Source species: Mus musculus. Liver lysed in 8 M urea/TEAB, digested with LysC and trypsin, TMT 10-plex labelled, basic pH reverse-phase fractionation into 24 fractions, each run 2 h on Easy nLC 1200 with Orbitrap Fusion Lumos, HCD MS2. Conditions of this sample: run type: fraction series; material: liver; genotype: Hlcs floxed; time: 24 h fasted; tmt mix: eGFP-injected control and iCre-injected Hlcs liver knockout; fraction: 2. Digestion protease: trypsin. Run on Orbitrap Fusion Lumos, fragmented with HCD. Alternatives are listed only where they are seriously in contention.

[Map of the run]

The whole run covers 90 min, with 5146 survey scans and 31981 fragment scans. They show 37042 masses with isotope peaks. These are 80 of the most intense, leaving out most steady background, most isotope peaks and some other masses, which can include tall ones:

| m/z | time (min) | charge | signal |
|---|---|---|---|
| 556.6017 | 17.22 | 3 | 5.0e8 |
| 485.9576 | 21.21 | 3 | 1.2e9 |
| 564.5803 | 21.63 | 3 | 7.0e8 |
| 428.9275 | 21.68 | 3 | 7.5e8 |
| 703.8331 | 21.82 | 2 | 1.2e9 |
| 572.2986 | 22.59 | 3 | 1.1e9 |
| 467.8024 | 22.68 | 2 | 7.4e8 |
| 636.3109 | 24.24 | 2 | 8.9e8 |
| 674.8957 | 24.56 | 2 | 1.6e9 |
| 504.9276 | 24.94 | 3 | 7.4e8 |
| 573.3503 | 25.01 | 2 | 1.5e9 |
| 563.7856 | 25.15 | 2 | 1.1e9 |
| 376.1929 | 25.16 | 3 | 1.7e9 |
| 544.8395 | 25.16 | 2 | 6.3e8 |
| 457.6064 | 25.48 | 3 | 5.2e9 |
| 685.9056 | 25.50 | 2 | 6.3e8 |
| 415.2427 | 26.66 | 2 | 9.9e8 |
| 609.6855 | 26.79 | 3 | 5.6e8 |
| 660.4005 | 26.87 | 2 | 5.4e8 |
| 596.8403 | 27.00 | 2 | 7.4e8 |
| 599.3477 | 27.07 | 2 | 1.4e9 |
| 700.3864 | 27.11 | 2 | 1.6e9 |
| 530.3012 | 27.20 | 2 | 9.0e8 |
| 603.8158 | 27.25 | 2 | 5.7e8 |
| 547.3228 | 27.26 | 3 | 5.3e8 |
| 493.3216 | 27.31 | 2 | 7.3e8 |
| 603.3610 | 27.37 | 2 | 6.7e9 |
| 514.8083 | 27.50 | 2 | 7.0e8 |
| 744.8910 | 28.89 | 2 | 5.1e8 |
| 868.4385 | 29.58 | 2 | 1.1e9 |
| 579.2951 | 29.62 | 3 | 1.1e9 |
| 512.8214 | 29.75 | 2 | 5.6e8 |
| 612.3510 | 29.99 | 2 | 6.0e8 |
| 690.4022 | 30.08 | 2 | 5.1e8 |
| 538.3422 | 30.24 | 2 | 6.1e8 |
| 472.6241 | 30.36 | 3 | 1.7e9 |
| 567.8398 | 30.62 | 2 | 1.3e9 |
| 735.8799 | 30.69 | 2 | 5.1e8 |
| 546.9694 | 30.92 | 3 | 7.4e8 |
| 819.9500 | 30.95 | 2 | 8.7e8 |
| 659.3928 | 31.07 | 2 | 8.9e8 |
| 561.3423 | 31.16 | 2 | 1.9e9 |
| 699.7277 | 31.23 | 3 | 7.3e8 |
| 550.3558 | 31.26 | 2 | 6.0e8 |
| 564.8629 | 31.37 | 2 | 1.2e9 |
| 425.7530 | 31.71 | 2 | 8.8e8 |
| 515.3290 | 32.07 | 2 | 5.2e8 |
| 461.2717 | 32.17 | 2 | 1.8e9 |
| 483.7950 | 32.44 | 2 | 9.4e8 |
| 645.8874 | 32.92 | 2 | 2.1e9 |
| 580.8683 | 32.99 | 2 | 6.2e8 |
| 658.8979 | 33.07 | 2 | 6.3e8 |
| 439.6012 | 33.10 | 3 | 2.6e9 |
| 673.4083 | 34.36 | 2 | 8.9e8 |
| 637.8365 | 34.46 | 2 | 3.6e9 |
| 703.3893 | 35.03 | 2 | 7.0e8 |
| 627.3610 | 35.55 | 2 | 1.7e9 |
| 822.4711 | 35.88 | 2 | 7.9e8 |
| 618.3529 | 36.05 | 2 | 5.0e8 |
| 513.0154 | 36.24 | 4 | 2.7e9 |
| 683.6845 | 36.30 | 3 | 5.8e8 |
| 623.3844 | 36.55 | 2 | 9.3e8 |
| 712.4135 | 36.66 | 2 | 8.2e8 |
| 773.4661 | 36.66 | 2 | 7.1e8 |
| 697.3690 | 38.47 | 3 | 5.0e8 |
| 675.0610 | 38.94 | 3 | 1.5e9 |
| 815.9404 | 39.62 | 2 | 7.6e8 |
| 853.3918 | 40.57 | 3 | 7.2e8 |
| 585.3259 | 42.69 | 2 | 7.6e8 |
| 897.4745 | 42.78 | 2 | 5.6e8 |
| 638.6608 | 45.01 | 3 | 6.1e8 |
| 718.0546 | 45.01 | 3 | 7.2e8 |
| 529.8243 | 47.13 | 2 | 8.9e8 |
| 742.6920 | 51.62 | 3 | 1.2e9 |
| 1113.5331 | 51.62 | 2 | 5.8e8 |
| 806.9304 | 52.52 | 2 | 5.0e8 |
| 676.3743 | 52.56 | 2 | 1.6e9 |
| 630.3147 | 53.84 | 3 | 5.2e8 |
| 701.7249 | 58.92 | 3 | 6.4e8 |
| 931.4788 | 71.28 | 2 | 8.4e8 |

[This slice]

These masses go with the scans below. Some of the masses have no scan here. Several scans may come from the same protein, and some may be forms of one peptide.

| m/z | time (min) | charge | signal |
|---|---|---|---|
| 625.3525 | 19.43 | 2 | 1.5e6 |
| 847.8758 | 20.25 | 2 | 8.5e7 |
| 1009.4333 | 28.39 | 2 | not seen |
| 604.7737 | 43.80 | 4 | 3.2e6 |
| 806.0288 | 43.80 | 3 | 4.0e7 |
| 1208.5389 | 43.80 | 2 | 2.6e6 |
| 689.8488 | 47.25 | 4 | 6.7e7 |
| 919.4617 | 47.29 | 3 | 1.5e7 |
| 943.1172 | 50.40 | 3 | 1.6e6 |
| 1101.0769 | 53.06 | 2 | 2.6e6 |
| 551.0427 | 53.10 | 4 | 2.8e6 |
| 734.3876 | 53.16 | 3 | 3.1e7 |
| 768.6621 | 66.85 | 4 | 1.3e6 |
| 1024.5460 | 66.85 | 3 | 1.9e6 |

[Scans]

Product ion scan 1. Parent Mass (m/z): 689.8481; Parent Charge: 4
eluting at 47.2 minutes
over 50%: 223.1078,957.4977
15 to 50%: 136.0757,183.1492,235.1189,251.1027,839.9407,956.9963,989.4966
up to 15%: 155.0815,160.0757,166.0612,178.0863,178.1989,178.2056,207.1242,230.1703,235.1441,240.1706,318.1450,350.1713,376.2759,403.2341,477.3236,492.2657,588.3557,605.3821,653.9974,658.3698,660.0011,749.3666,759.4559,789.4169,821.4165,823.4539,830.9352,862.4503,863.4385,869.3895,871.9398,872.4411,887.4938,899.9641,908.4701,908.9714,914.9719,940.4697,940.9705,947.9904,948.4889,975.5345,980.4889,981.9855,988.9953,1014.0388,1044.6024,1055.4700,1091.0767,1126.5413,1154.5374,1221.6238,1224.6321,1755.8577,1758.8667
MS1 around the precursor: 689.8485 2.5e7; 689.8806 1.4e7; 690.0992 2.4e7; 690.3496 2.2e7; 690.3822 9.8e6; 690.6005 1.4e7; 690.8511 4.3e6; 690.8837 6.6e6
Likeliest peptide: SYVYGPIPHTFDRDWVAM[Oxidation]QTK[TMT6plex], 0.99
Source protein: Cytochrome c oxidase subunit 4 isoform 1, mitochondrial (Cox4i1, P19783)
What each peak is: 136.0757 (Y immonium) | 223.1078 (a2) | 230.1703 (cleaved tag) | 251.1027 (b2) | 318.1450 (int. YGP) | 350.1713 (b3) | 376.2759 (y1) | 477.3236 (y2) | 588.3557 (y3-17) | 605.3821 (y3) | 759.4559 (y5-64) | 789.4169 (y11-64^2+) | 821.4165 (y11^2+) | 823.4539 (y5) | 839.9407 (y12-64^2+) | 871.9398 (y12^2+) | 872.4411 (y12^2+ isotope) | 908.4701 (y13-64^2+) | 908.9714 (y13-64^2+ isotope) | 940.4697 (y13^2+) | 940.9705 (y13^2+ isotope) | 956.9963 (y14-64^2+) | 957.4977 (y14-64^2+ isotope) | 980.4889 (y14-17^2+) | 988.9953 (y14^2+) | 989.4966 (y14^2+ isotope) | 1044.6024 (y7-64)

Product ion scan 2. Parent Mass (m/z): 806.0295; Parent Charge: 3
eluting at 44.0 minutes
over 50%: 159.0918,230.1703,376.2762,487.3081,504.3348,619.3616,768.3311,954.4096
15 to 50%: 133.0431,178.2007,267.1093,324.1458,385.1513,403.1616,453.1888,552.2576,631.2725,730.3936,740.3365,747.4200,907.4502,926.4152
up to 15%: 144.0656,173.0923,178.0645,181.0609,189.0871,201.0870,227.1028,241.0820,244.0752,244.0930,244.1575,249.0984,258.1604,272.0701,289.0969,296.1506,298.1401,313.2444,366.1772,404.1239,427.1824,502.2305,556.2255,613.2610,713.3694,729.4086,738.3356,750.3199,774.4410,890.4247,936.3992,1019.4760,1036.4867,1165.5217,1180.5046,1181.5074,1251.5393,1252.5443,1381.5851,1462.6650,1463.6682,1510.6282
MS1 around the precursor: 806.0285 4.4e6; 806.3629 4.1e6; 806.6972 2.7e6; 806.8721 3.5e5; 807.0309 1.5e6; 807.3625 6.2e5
Likeliest peptide: DTWVEHWPEAEEC[Carbamidomethyl]QDQK[TMT6plex], 0.99
Source protein: Complement C3 (C3, P01027)
What each peak is: 133.0431 (C(cam) immonium) | 159.0918 (W immonium) | 173.0923 (int. EA-28) | 189.0871 (a2) | 201.0870 (int. EA) | 227.1028 (int. PE) | 230.1703 (cleaved tag) | 244.0930 (int. QD) | 244.1575 (y2-17^2+) | 249.0984 (int. EH-18) | 267.1093 (int. EH) | 289.0969 (int. C[Carbamidomethyl]Q) | 296.1506 (int. HW-28) | 298.1401 (int. PEA) | 324.1458 (int. HW) | 366.1772 (int. VEH) | 376.2762 (y1) | 385.1513 (b3-18) | 403.1616 (b3) | 404.1239 (int. C[Carbamidomethyl]QD) | 427.1824 (int. PEAE) | 453.1888 (int. EHW) | 487.3081 (y2-17) | 502.2305 (b4) | 504.3348 (y2) | 552.2576 (int. WVEH) | 556.2255 (int. PEAEE) | 613.2610 (b5-18) | 619.3616 (y3) | 631.2725 (b5) | 729.4086 (y4-18) | 730.3936 (y4-17) | 740.3365 (a6) | 747.4200 (y4) | 750.3199 (b6-18) | 768.3311 (b6) | 890.4247 (y5-17) | 907.4502 (y5) | 926.4152 (a7) | 936.3992 (b7-18) | 954.4096 (b7) | 1019.4760 (y6-17) | 1036.4867 (y6) | 1180.5046 (b9) | 1181.5074 (b9 isotope) | 1251.5393 (b10) | 1462.6650 (y10) | 1463.6682 (y10 isotope)

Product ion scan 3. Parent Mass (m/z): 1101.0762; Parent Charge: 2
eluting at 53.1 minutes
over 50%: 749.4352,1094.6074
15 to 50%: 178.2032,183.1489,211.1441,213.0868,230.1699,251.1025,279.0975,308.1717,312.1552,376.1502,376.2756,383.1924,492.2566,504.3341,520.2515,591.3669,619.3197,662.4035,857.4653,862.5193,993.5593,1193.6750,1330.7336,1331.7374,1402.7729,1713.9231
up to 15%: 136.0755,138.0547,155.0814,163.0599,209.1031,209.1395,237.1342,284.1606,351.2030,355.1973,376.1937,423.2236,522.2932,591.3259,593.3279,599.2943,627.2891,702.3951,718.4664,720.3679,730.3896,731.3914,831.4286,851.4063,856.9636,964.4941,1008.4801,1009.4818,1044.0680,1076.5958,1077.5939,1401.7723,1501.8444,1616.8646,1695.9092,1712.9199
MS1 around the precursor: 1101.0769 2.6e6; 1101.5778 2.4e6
Likeliest peptide: DYPLPDVAHVTMLSASQK[TMT6plex], 0.99
Source protein: Cytochrome c oxidase subunit 4 isoform 1, mitochondrial (Cox4i1, P19783)
What each peak is: 136.0755 (Y immonium) | 183.1489 (int. PL-28) | 209.1031 (int. AH) | 209.1395 (int. HV-28) | 211.1441 (int. PL) | 213.0868 (int. PD) | 230.1699 (cleaved tag) | 237.1342 (int. HV) | 251.1025 (a2) | 279.0975 (b2) | 308.1717 (int. VAH) | 312.1552 (int. PDV) | 376.1502 (b3) | 376.2756 (y1) | 383.1924 (int. PDVA) | 423.2236 (int. PLPD) | 504.3341 (y2) | 520.2515 (int. PDVAH) | 522.2932 (int. PLPDV) | 591.3669 (y3) | 593.3279 (int. PLPDVA) | 619.3197 (int. PDVAHV) | 662.4035 (y4) | 749.4352 (y5) | 856.9636 (y14^2+) | 862.5193 (y6) | 993.5593 (y7) | 1008.4801 (b9) | 1009.4818 (b9 isotope) | 1076.5958 (y8-18) | 1077.5939 (y8-18 isotope) | 1094.6074 (y8) | 1193.6750 (y9) | 1330.7336 (y10) | 1401.7723 (y11) | 1712.9199 (y14)

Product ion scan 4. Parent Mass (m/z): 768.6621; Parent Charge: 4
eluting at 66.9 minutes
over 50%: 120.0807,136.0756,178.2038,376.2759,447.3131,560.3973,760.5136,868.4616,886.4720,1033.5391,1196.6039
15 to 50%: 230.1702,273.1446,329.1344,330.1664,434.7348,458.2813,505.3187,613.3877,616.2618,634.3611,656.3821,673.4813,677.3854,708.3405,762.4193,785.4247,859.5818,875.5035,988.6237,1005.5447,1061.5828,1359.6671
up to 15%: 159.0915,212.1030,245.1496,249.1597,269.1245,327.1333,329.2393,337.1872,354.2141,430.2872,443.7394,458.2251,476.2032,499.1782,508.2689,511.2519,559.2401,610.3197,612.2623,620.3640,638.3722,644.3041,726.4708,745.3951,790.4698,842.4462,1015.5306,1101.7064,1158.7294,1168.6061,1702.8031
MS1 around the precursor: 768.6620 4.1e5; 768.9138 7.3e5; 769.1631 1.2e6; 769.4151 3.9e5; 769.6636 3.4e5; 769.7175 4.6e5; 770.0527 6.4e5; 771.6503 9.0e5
Likeliest peptide: [TMT6plex]-VEPTETFYYIDDPNGLEVSIIAK[TMT6plex], 0.99
Source protein: Complement C3 (C3, P01027)
What each peak is: 120.0807 (F immonium) | 136.0756 (Y immonium) | 212.1030 (int. PN) | 230.1702 (cleaved tag) | 269.1245 (int. PNG) | 327.1333 (int. YY) | 329.2393 (b1) | 376.2759 (y1) | 447.3131 (y2) | 458.2813 (b2) | 511.2519 (int. PNGLE) | 560.3973 (y3) | 610.3197 (int. PNGLEV) | 638.3722 (b4-18) | 656.3821 (b4) | 673.4813 (y4) | 760.5136 (y5) | 785.4247 (b5) | 859.5818 (y6) | 868.4616 (b6-18) | 886.4720 (b6) | 988.6237 (y7) | 1005.5447 (a7) | 1015.5306 (b7-18) | 1033.5391 (b7) | 1101.7064 (y8) | 1158.7294 (y9) | 1168.6061 (a8) | 1196.6039 (b8) | 1359.6671 (b9) | 1702.8031 (b12)

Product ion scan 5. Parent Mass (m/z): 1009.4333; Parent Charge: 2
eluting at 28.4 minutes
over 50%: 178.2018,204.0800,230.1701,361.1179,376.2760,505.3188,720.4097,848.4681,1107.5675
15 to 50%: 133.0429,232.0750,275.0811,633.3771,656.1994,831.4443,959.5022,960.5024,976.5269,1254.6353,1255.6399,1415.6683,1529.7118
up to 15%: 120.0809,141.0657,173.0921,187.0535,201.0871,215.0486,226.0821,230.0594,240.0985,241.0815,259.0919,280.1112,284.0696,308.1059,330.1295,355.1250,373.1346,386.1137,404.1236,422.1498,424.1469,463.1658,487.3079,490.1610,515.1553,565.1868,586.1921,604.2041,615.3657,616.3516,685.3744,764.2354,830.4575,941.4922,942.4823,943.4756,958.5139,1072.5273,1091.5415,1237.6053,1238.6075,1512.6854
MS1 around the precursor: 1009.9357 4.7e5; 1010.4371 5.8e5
Likeliest peptide: C[Carbamidomethyl]AEENC[Carbamidomethyl]FMQQSQEK[TMT6plex], 0.99
Source protein: Complement C3 (C3, P01027)
What each peak is: 120.0809 (F immonium) | 133.0429 (a1) | 173.0921 (int. AE-28) | 201.0871 (int. AE) | 204.0800 (a2) | 230.1701 (cleaved tag) | 232.0750 (b2) | 241.0815 (int. EE-18) | 259.0919 (int. EE) | 275.0811 (int. NC[Carbamidomethyl]) | 280.1112 (int. C[Carbamidomethyl]F-28) | 308.1059 (int. C[Carbamidomethyl]F) | 330.1295 (int. AEE) | 355.1250 (int. EEN-18) | 361.1179 (b3) | 373.1346 (int. EEN) | 376.2760 (y1) | 386.1137 (int. ENC[Carbamidomethyl]-18) | 404.1236 (int. ENC[Carbamidomethyl]) | 422.1498 (int. NC[Carbamidomethyl]F) | 487.3079 (y2-18) | 490.1610 (b4) | 505.3188 (y2) | 586.1921 (b5-18) | 604.2041 (b5) | 615.3657 (y3-18) | 616.3516 (y3-17) | 633.3771 (y3) | 720.4097 (y4) | 764.2354 (b6) | 830.4575 (y5-18) | 831.4443 (y5-17) | 848.4681 (y5) | 958.5139 (y6-18) | 959.5022 (y6-17) | 960.5024 (y6-17 isotope) | 976.5269 (y6) | 1107.5675 (y7) | 1237.6053 (y8-17) | 1238.6075 (y8-17 isotope) | 1254.6353 (y8)

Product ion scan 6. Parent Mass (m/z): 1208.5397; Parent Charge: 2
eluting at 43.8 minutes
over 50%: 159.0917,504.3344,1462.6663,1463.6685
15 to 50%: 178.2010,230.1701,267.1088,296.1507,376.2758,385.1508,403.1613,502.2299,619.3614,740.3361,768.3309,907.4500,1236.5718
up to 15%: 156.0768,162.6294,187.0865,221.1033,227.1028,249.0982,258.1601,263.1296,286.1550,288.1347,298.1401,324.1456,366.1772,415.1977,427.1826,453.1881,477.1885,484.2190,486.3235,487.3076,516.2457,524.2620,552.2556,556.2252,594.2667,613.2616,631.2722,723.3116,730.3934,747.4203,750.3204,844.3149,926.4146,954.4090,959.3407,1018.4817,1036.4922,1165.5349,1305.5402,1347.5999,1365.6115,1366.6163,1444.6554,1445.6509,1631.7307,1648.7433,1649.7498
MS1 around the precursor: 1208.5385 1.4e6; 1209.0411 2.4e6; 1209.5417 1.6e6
The same neutral mass as scan 2, in a different charge state and at about the same time. The peaks in common include scan 2's b7, y1, y2, y3, y4, y5, y6 and y10.
Likeliest peptide: DTWVEHWPEAEEC[Carbamidomethyl]QDQK[TMT6plex], 0.99
Source protein: Complement C3 (C3, P01027)
What each peak is: 159.0917 (W immonium) | 227.1028 (int. PE) | 230.1701 (cleaved tag) | 249.0982 (int. EH-18) | 258.1601 (int. WV-28) | 267.1088 (int. EH) | 286.1550 (int. WV) | 288.1347 (int. TW) | 296.1507 (int. HW-28) | 298.1401 (int. PEA) | 324.1456 (int. HW) | 366.1772 (int. VEH) | 376.2758 (y1) | 385.1508 (b3-18) | 403.1613 (b3) | 415.1977 (int. WVE) | 427.1826 (int. PEAE) | 453.1881 (int. EHW) | 484.2190 (b4-18) | 486.3235 (y2-18) | 487.3076 (y2-17) | 502.2299 (b4) | 504.3344 (y2) | 516.2457 (int. TWVE) | 552.2556 (int. WVEH) | 556.2252 (int. PEAEE) | 613.2616 (b5-18) | 619.3614 (y3) | 631.2722 (b5) | 730.3934 (y4-17) | 740.3361 (a6) | 747.4203 (y4) | 750.3204 (b6-18) | 768.3309 (b6) | 907.4500 (y5) | 926.4146 (a7) | 954.4090 (b7) | 1018.4817 (y6-18) | 1036.4922 (y6) | 1165.5349 (y7) | 1236.5718 (y8) | 1347.5999 (y9-18) | 1365.6115 (y9) | 1366.6163 (y9 isotope) | 1444.6554 (y10-18) | 1445.6509 (y10-17) | 1462.6663 (y10) | 1463.6685 (y10 isotope) | 1631.7307 (y11-17) | 1648.7433 (y11) | 1649.7498 (y11 isotope)

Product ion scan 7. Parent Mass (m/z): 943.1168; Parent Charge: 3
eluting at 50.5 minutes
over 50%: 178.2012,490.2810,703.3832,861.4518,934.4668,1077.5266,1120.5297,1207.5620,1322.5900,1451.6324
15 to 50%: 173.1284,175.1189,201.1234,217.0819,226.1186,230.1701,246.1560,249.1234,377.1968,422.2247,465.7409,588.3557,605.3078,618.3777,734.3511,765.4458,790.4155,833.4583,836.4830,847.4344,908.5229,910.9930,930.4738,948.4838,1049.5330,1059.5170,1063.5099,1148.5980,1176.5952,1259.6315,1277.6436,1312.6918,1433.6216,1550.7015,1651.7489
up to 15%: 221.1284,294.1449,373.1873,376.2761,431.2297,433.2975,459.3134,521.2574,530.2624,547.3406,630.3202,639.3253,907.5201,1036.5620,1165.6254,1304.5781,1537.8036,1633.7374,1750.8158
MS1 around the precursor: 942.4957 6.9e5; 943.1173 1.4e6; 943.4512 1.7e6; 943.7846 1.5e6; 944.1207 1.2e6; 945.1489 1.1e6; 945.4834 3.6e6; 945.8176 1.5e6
Likeliest peptide: [TMT6plex]-ASSIDSASNTELQTHDM[Oxidation]SSDEK[TMT6plex], 0.90
Source protein: Lipopolysaccharide-responsive and beige-like anchor protein (Lrba, Q9ESE1)
What each peak is: 230.1701 (cleaved tag) | 376.2761 (y1) | 588.3557 (b4) | 703.3832 (b5) | 790.4155 (b6) | 833.4583 (a7) | 861.4518 (b7) | 930.4738 (b8-18) | 948.4838 (b8)

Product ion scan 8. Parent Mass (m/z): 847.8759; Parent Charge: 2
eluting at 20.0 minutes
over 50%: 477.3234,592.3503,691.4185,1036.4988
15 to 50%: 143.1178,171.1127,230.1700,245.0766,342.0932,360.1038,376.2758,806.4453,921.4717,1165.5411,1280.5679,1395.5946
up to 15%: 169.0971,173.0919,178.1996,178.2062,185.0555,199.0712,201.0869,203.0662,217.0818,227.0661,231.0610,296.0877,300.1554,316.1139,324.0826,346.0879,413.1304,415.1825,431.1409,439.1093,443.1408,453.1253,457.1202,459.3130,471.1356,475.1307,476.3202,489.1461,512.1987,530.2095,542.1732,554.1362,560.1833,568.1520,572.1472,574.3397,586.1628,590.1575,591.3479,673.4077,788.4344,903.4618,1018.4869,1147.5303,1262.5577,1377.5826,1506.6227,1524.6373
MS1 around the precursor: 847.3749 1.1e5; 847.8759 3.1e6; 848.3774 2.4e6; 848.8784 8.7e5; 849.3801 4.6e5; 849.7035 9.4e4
Likeliest peptide: no confident match

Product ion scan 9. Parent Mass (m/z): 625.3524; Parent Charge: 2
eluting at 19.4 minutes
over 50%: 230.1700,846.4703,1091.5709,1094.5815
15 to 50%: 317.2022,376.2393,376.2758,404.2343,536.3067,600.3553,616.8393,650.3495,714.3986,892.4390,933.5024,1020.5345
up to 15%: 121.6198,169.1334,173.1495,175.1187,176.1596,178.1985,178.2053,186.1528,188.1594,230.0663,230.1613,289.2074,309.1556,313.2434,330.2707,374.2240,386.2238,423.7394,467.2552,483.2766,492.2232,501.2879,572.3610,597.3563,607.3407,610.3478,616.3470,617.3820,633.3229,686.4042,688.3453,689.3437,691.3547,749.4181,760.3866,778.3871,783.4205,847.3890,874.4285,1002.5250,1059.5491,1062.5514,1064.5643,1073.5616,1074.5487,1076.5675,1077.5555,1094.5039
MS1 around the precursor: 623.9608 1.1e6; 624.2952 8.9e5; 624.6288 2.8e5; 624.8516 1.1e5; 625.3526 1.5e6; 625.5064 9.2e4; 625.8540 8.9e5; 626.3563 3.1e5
Likeliest peptide: [TMT6plex]-SSPVNC[Carbamidomethyl]K[TMT6plex], 0.99
Source protein: Complement component C7 (C7, D3YXF5)
What each peak is: 230.1700 (cleaved tag) | 289.2074 (a1) | 317.2022 (b1) | 376.2393 (a2) | 376.2758 (y1) | 386.2238 (b2-18) | 404.2343 (b2) | 423.7394 (y5^2+) | 467.2552 (y6^2+) | 483.2766 (b3-18) | 501.2879 (b3) | 536.3067 (y2) | 572.3610 (a4) | 600.3553 (b4) | 616.3470 (p-18^2+) | 616.8393 (p-17^2+) | 633.3229 (y3-17) | 650.3495 (y3) | 686.4042 (a5) | 714.3986 (b5) | 749.4181 (y4) | 846.4703 (y5) | 874.4285 (b6) | 933.5024 (y6)

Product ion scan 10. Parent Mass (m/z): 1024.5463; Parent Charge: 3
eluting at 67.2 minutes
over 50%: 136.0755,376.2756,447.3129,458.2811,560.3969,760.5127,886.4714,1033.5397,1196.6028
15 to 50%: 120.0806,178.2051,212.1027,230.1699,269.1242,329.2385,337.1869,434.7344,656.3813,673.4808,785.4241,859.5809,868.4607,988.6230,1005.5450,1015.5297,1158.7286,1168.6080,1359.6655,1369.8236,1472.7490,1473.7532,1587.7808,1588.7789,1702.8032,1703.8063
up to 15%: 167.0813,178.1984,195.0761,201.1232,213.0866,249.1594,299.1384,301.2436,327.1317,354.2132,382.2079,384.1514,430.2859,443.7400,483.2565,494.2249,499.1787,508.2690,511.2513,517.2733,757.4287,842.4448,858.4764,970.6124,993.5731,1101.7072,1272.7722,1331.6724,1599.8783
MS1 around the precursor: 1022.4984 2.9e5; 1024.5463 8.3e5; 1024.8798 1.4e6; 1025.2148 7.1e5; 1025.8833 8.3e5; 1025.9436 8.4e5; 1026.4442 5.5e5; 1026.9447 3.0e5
Same neutral mass as scan 4, at another charge and at about the same time. Recurring here: that scan's y2, y3, y4, y5, y6, y7, y8 and y9.
Likeliest peptide: [TMT6plex]-VEPTETFYYIDDPNGLEVSIIAK[TMT6plex], 0.99
Source protein: Complement C3 (C3, P01027)
What each peak is: 120.0806 (F immonium) | 136.0755 (Y immonium) | 201.1232 (int. SI) | 212.1027 (int. PN) | 213.0866 (int. DP) | 230.1699 (cleaved tag) | 269.1242 (int. PNG) | 299.1384 (int. YY-28) | 301.2436 (a1) | 327.1317 (int. YY) | 329.2385 (b1) | 376.2756 (y1) | 382.2079 (int. PNGL) | 384.1514 (int. DPNG) | 447.3129 (y2) | 458.2811 (b2) | 511.2513 (int. PNGLE) | 560.3969 (y3) | 656.3813 (b4) | 673.4808 (y4) | 757.4287 (a5) | 760.5127 (y5) | 785.4241 (b5) | 858.4764 (a6) | 859.5809 (y6) | 868.4607 (b6-18) | 886.4714 (b6) | 970.6124 (y7-18) | 988.6230 (y7) | 1005.5450 (a7) | 1015.5297 (b7-18) | 1033.5397 (b7) | 1101.7072 (y8) | 1158.7286 (y9) | 1168.6080 (a8) | 1196.6028 (b8) | 1272.7722 (y10) | 1331.6724 (a9) | 1359.6655 (b9) | 1369.8236 (y11) | 1472.7490 (b10) | 1473.7532 (b10 isotope) | 1587.7808 (b11) | 1588.7789 (b11 isotope) | 1599.8783 (y13) | 1702.8032 (b12) | 1703.8063 (b12 isotope)

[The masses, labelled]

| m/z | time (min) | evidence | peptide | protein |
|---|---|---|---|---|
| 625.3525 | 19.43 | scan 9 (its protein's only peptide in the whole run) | [TMT6plex]-SSPVNC[Carbamidomethyl]K[TMT6plex] | C7 (rests on one peptide) |
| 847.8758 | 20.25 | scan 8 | no label | - |
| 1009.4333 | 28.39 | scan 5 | C[Carbamidomethyl]AEENC[Carbamidomethyl]FMQQSQEK[TMT6plex] | C3 |
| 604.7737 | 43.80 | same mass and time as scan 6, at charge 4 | DTWVEHWPEAEEC[Carbamidomethyl]QDQK[TMT6plex] | C3 |
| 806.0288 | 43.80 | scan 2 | DTWVEHWPEAEEC[Carbamidomethyl]QDQK[TMT6plex] | C3 |
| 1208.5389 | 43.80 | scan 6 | DTWVEHWPEAEEC[Carbamidomethyl]QDQK[TMT6plex] | C3 |
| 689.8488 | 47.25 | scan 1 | SYVYGPIPHTFDRDWVAM[Oxidation]QTK[TMT6plex] | Cox4i1 |
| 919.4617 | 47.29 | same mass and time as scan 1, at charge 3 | SYVYGPIPHTFDRDWVAM[Oxidation]QTK[TMT6plex] | Cox4i1 |
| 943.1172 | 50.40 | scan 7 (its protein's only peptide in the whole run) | [TMT6plex]-ASSIDSASNTELQTHDM[Oxidation]SSDEK[TMT6plex] | Lrba (rests on one peptide) |
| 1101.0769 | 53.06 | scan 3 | DYPLPDVAHVTMLSASQK[TMT6plex] | Cox4i1 |
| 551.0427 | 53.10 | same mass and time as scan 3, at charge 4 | DYPLPDVAHVTMLSASQK[TMT6plex] | Cox4i1 |
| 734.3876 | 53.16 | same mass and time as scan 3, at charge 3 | DYPLPDVAHVTMLSASQK[TMT6plex] | Cox4i1 |
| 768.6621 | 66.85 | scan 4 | [TMT6plex]-VEPTETFYYIDDPNGLEVSIIAK[TMT6plex] | C3 |
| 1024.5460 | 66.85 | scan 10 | [TMT6plex]-VEPTETFYYIDDPNGLEVSIIAK[TMT6plex] | C3 |

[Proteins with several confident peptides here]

- Scans 1 and 3: 2 peptides of Cytochrome c oxidase subunit 4 isoform 1, mitochondrial (Cox4i1, P19783). These scans cover residues 43-60 and 123-143 of its 169 residues.
- Scans 2, 4, 5, 6 and 10: 3 peptides of Complement C3 (C3, P01027). These scans cover residues 237-259, 1513-1526 and 1625-1641 of its 1663 residues.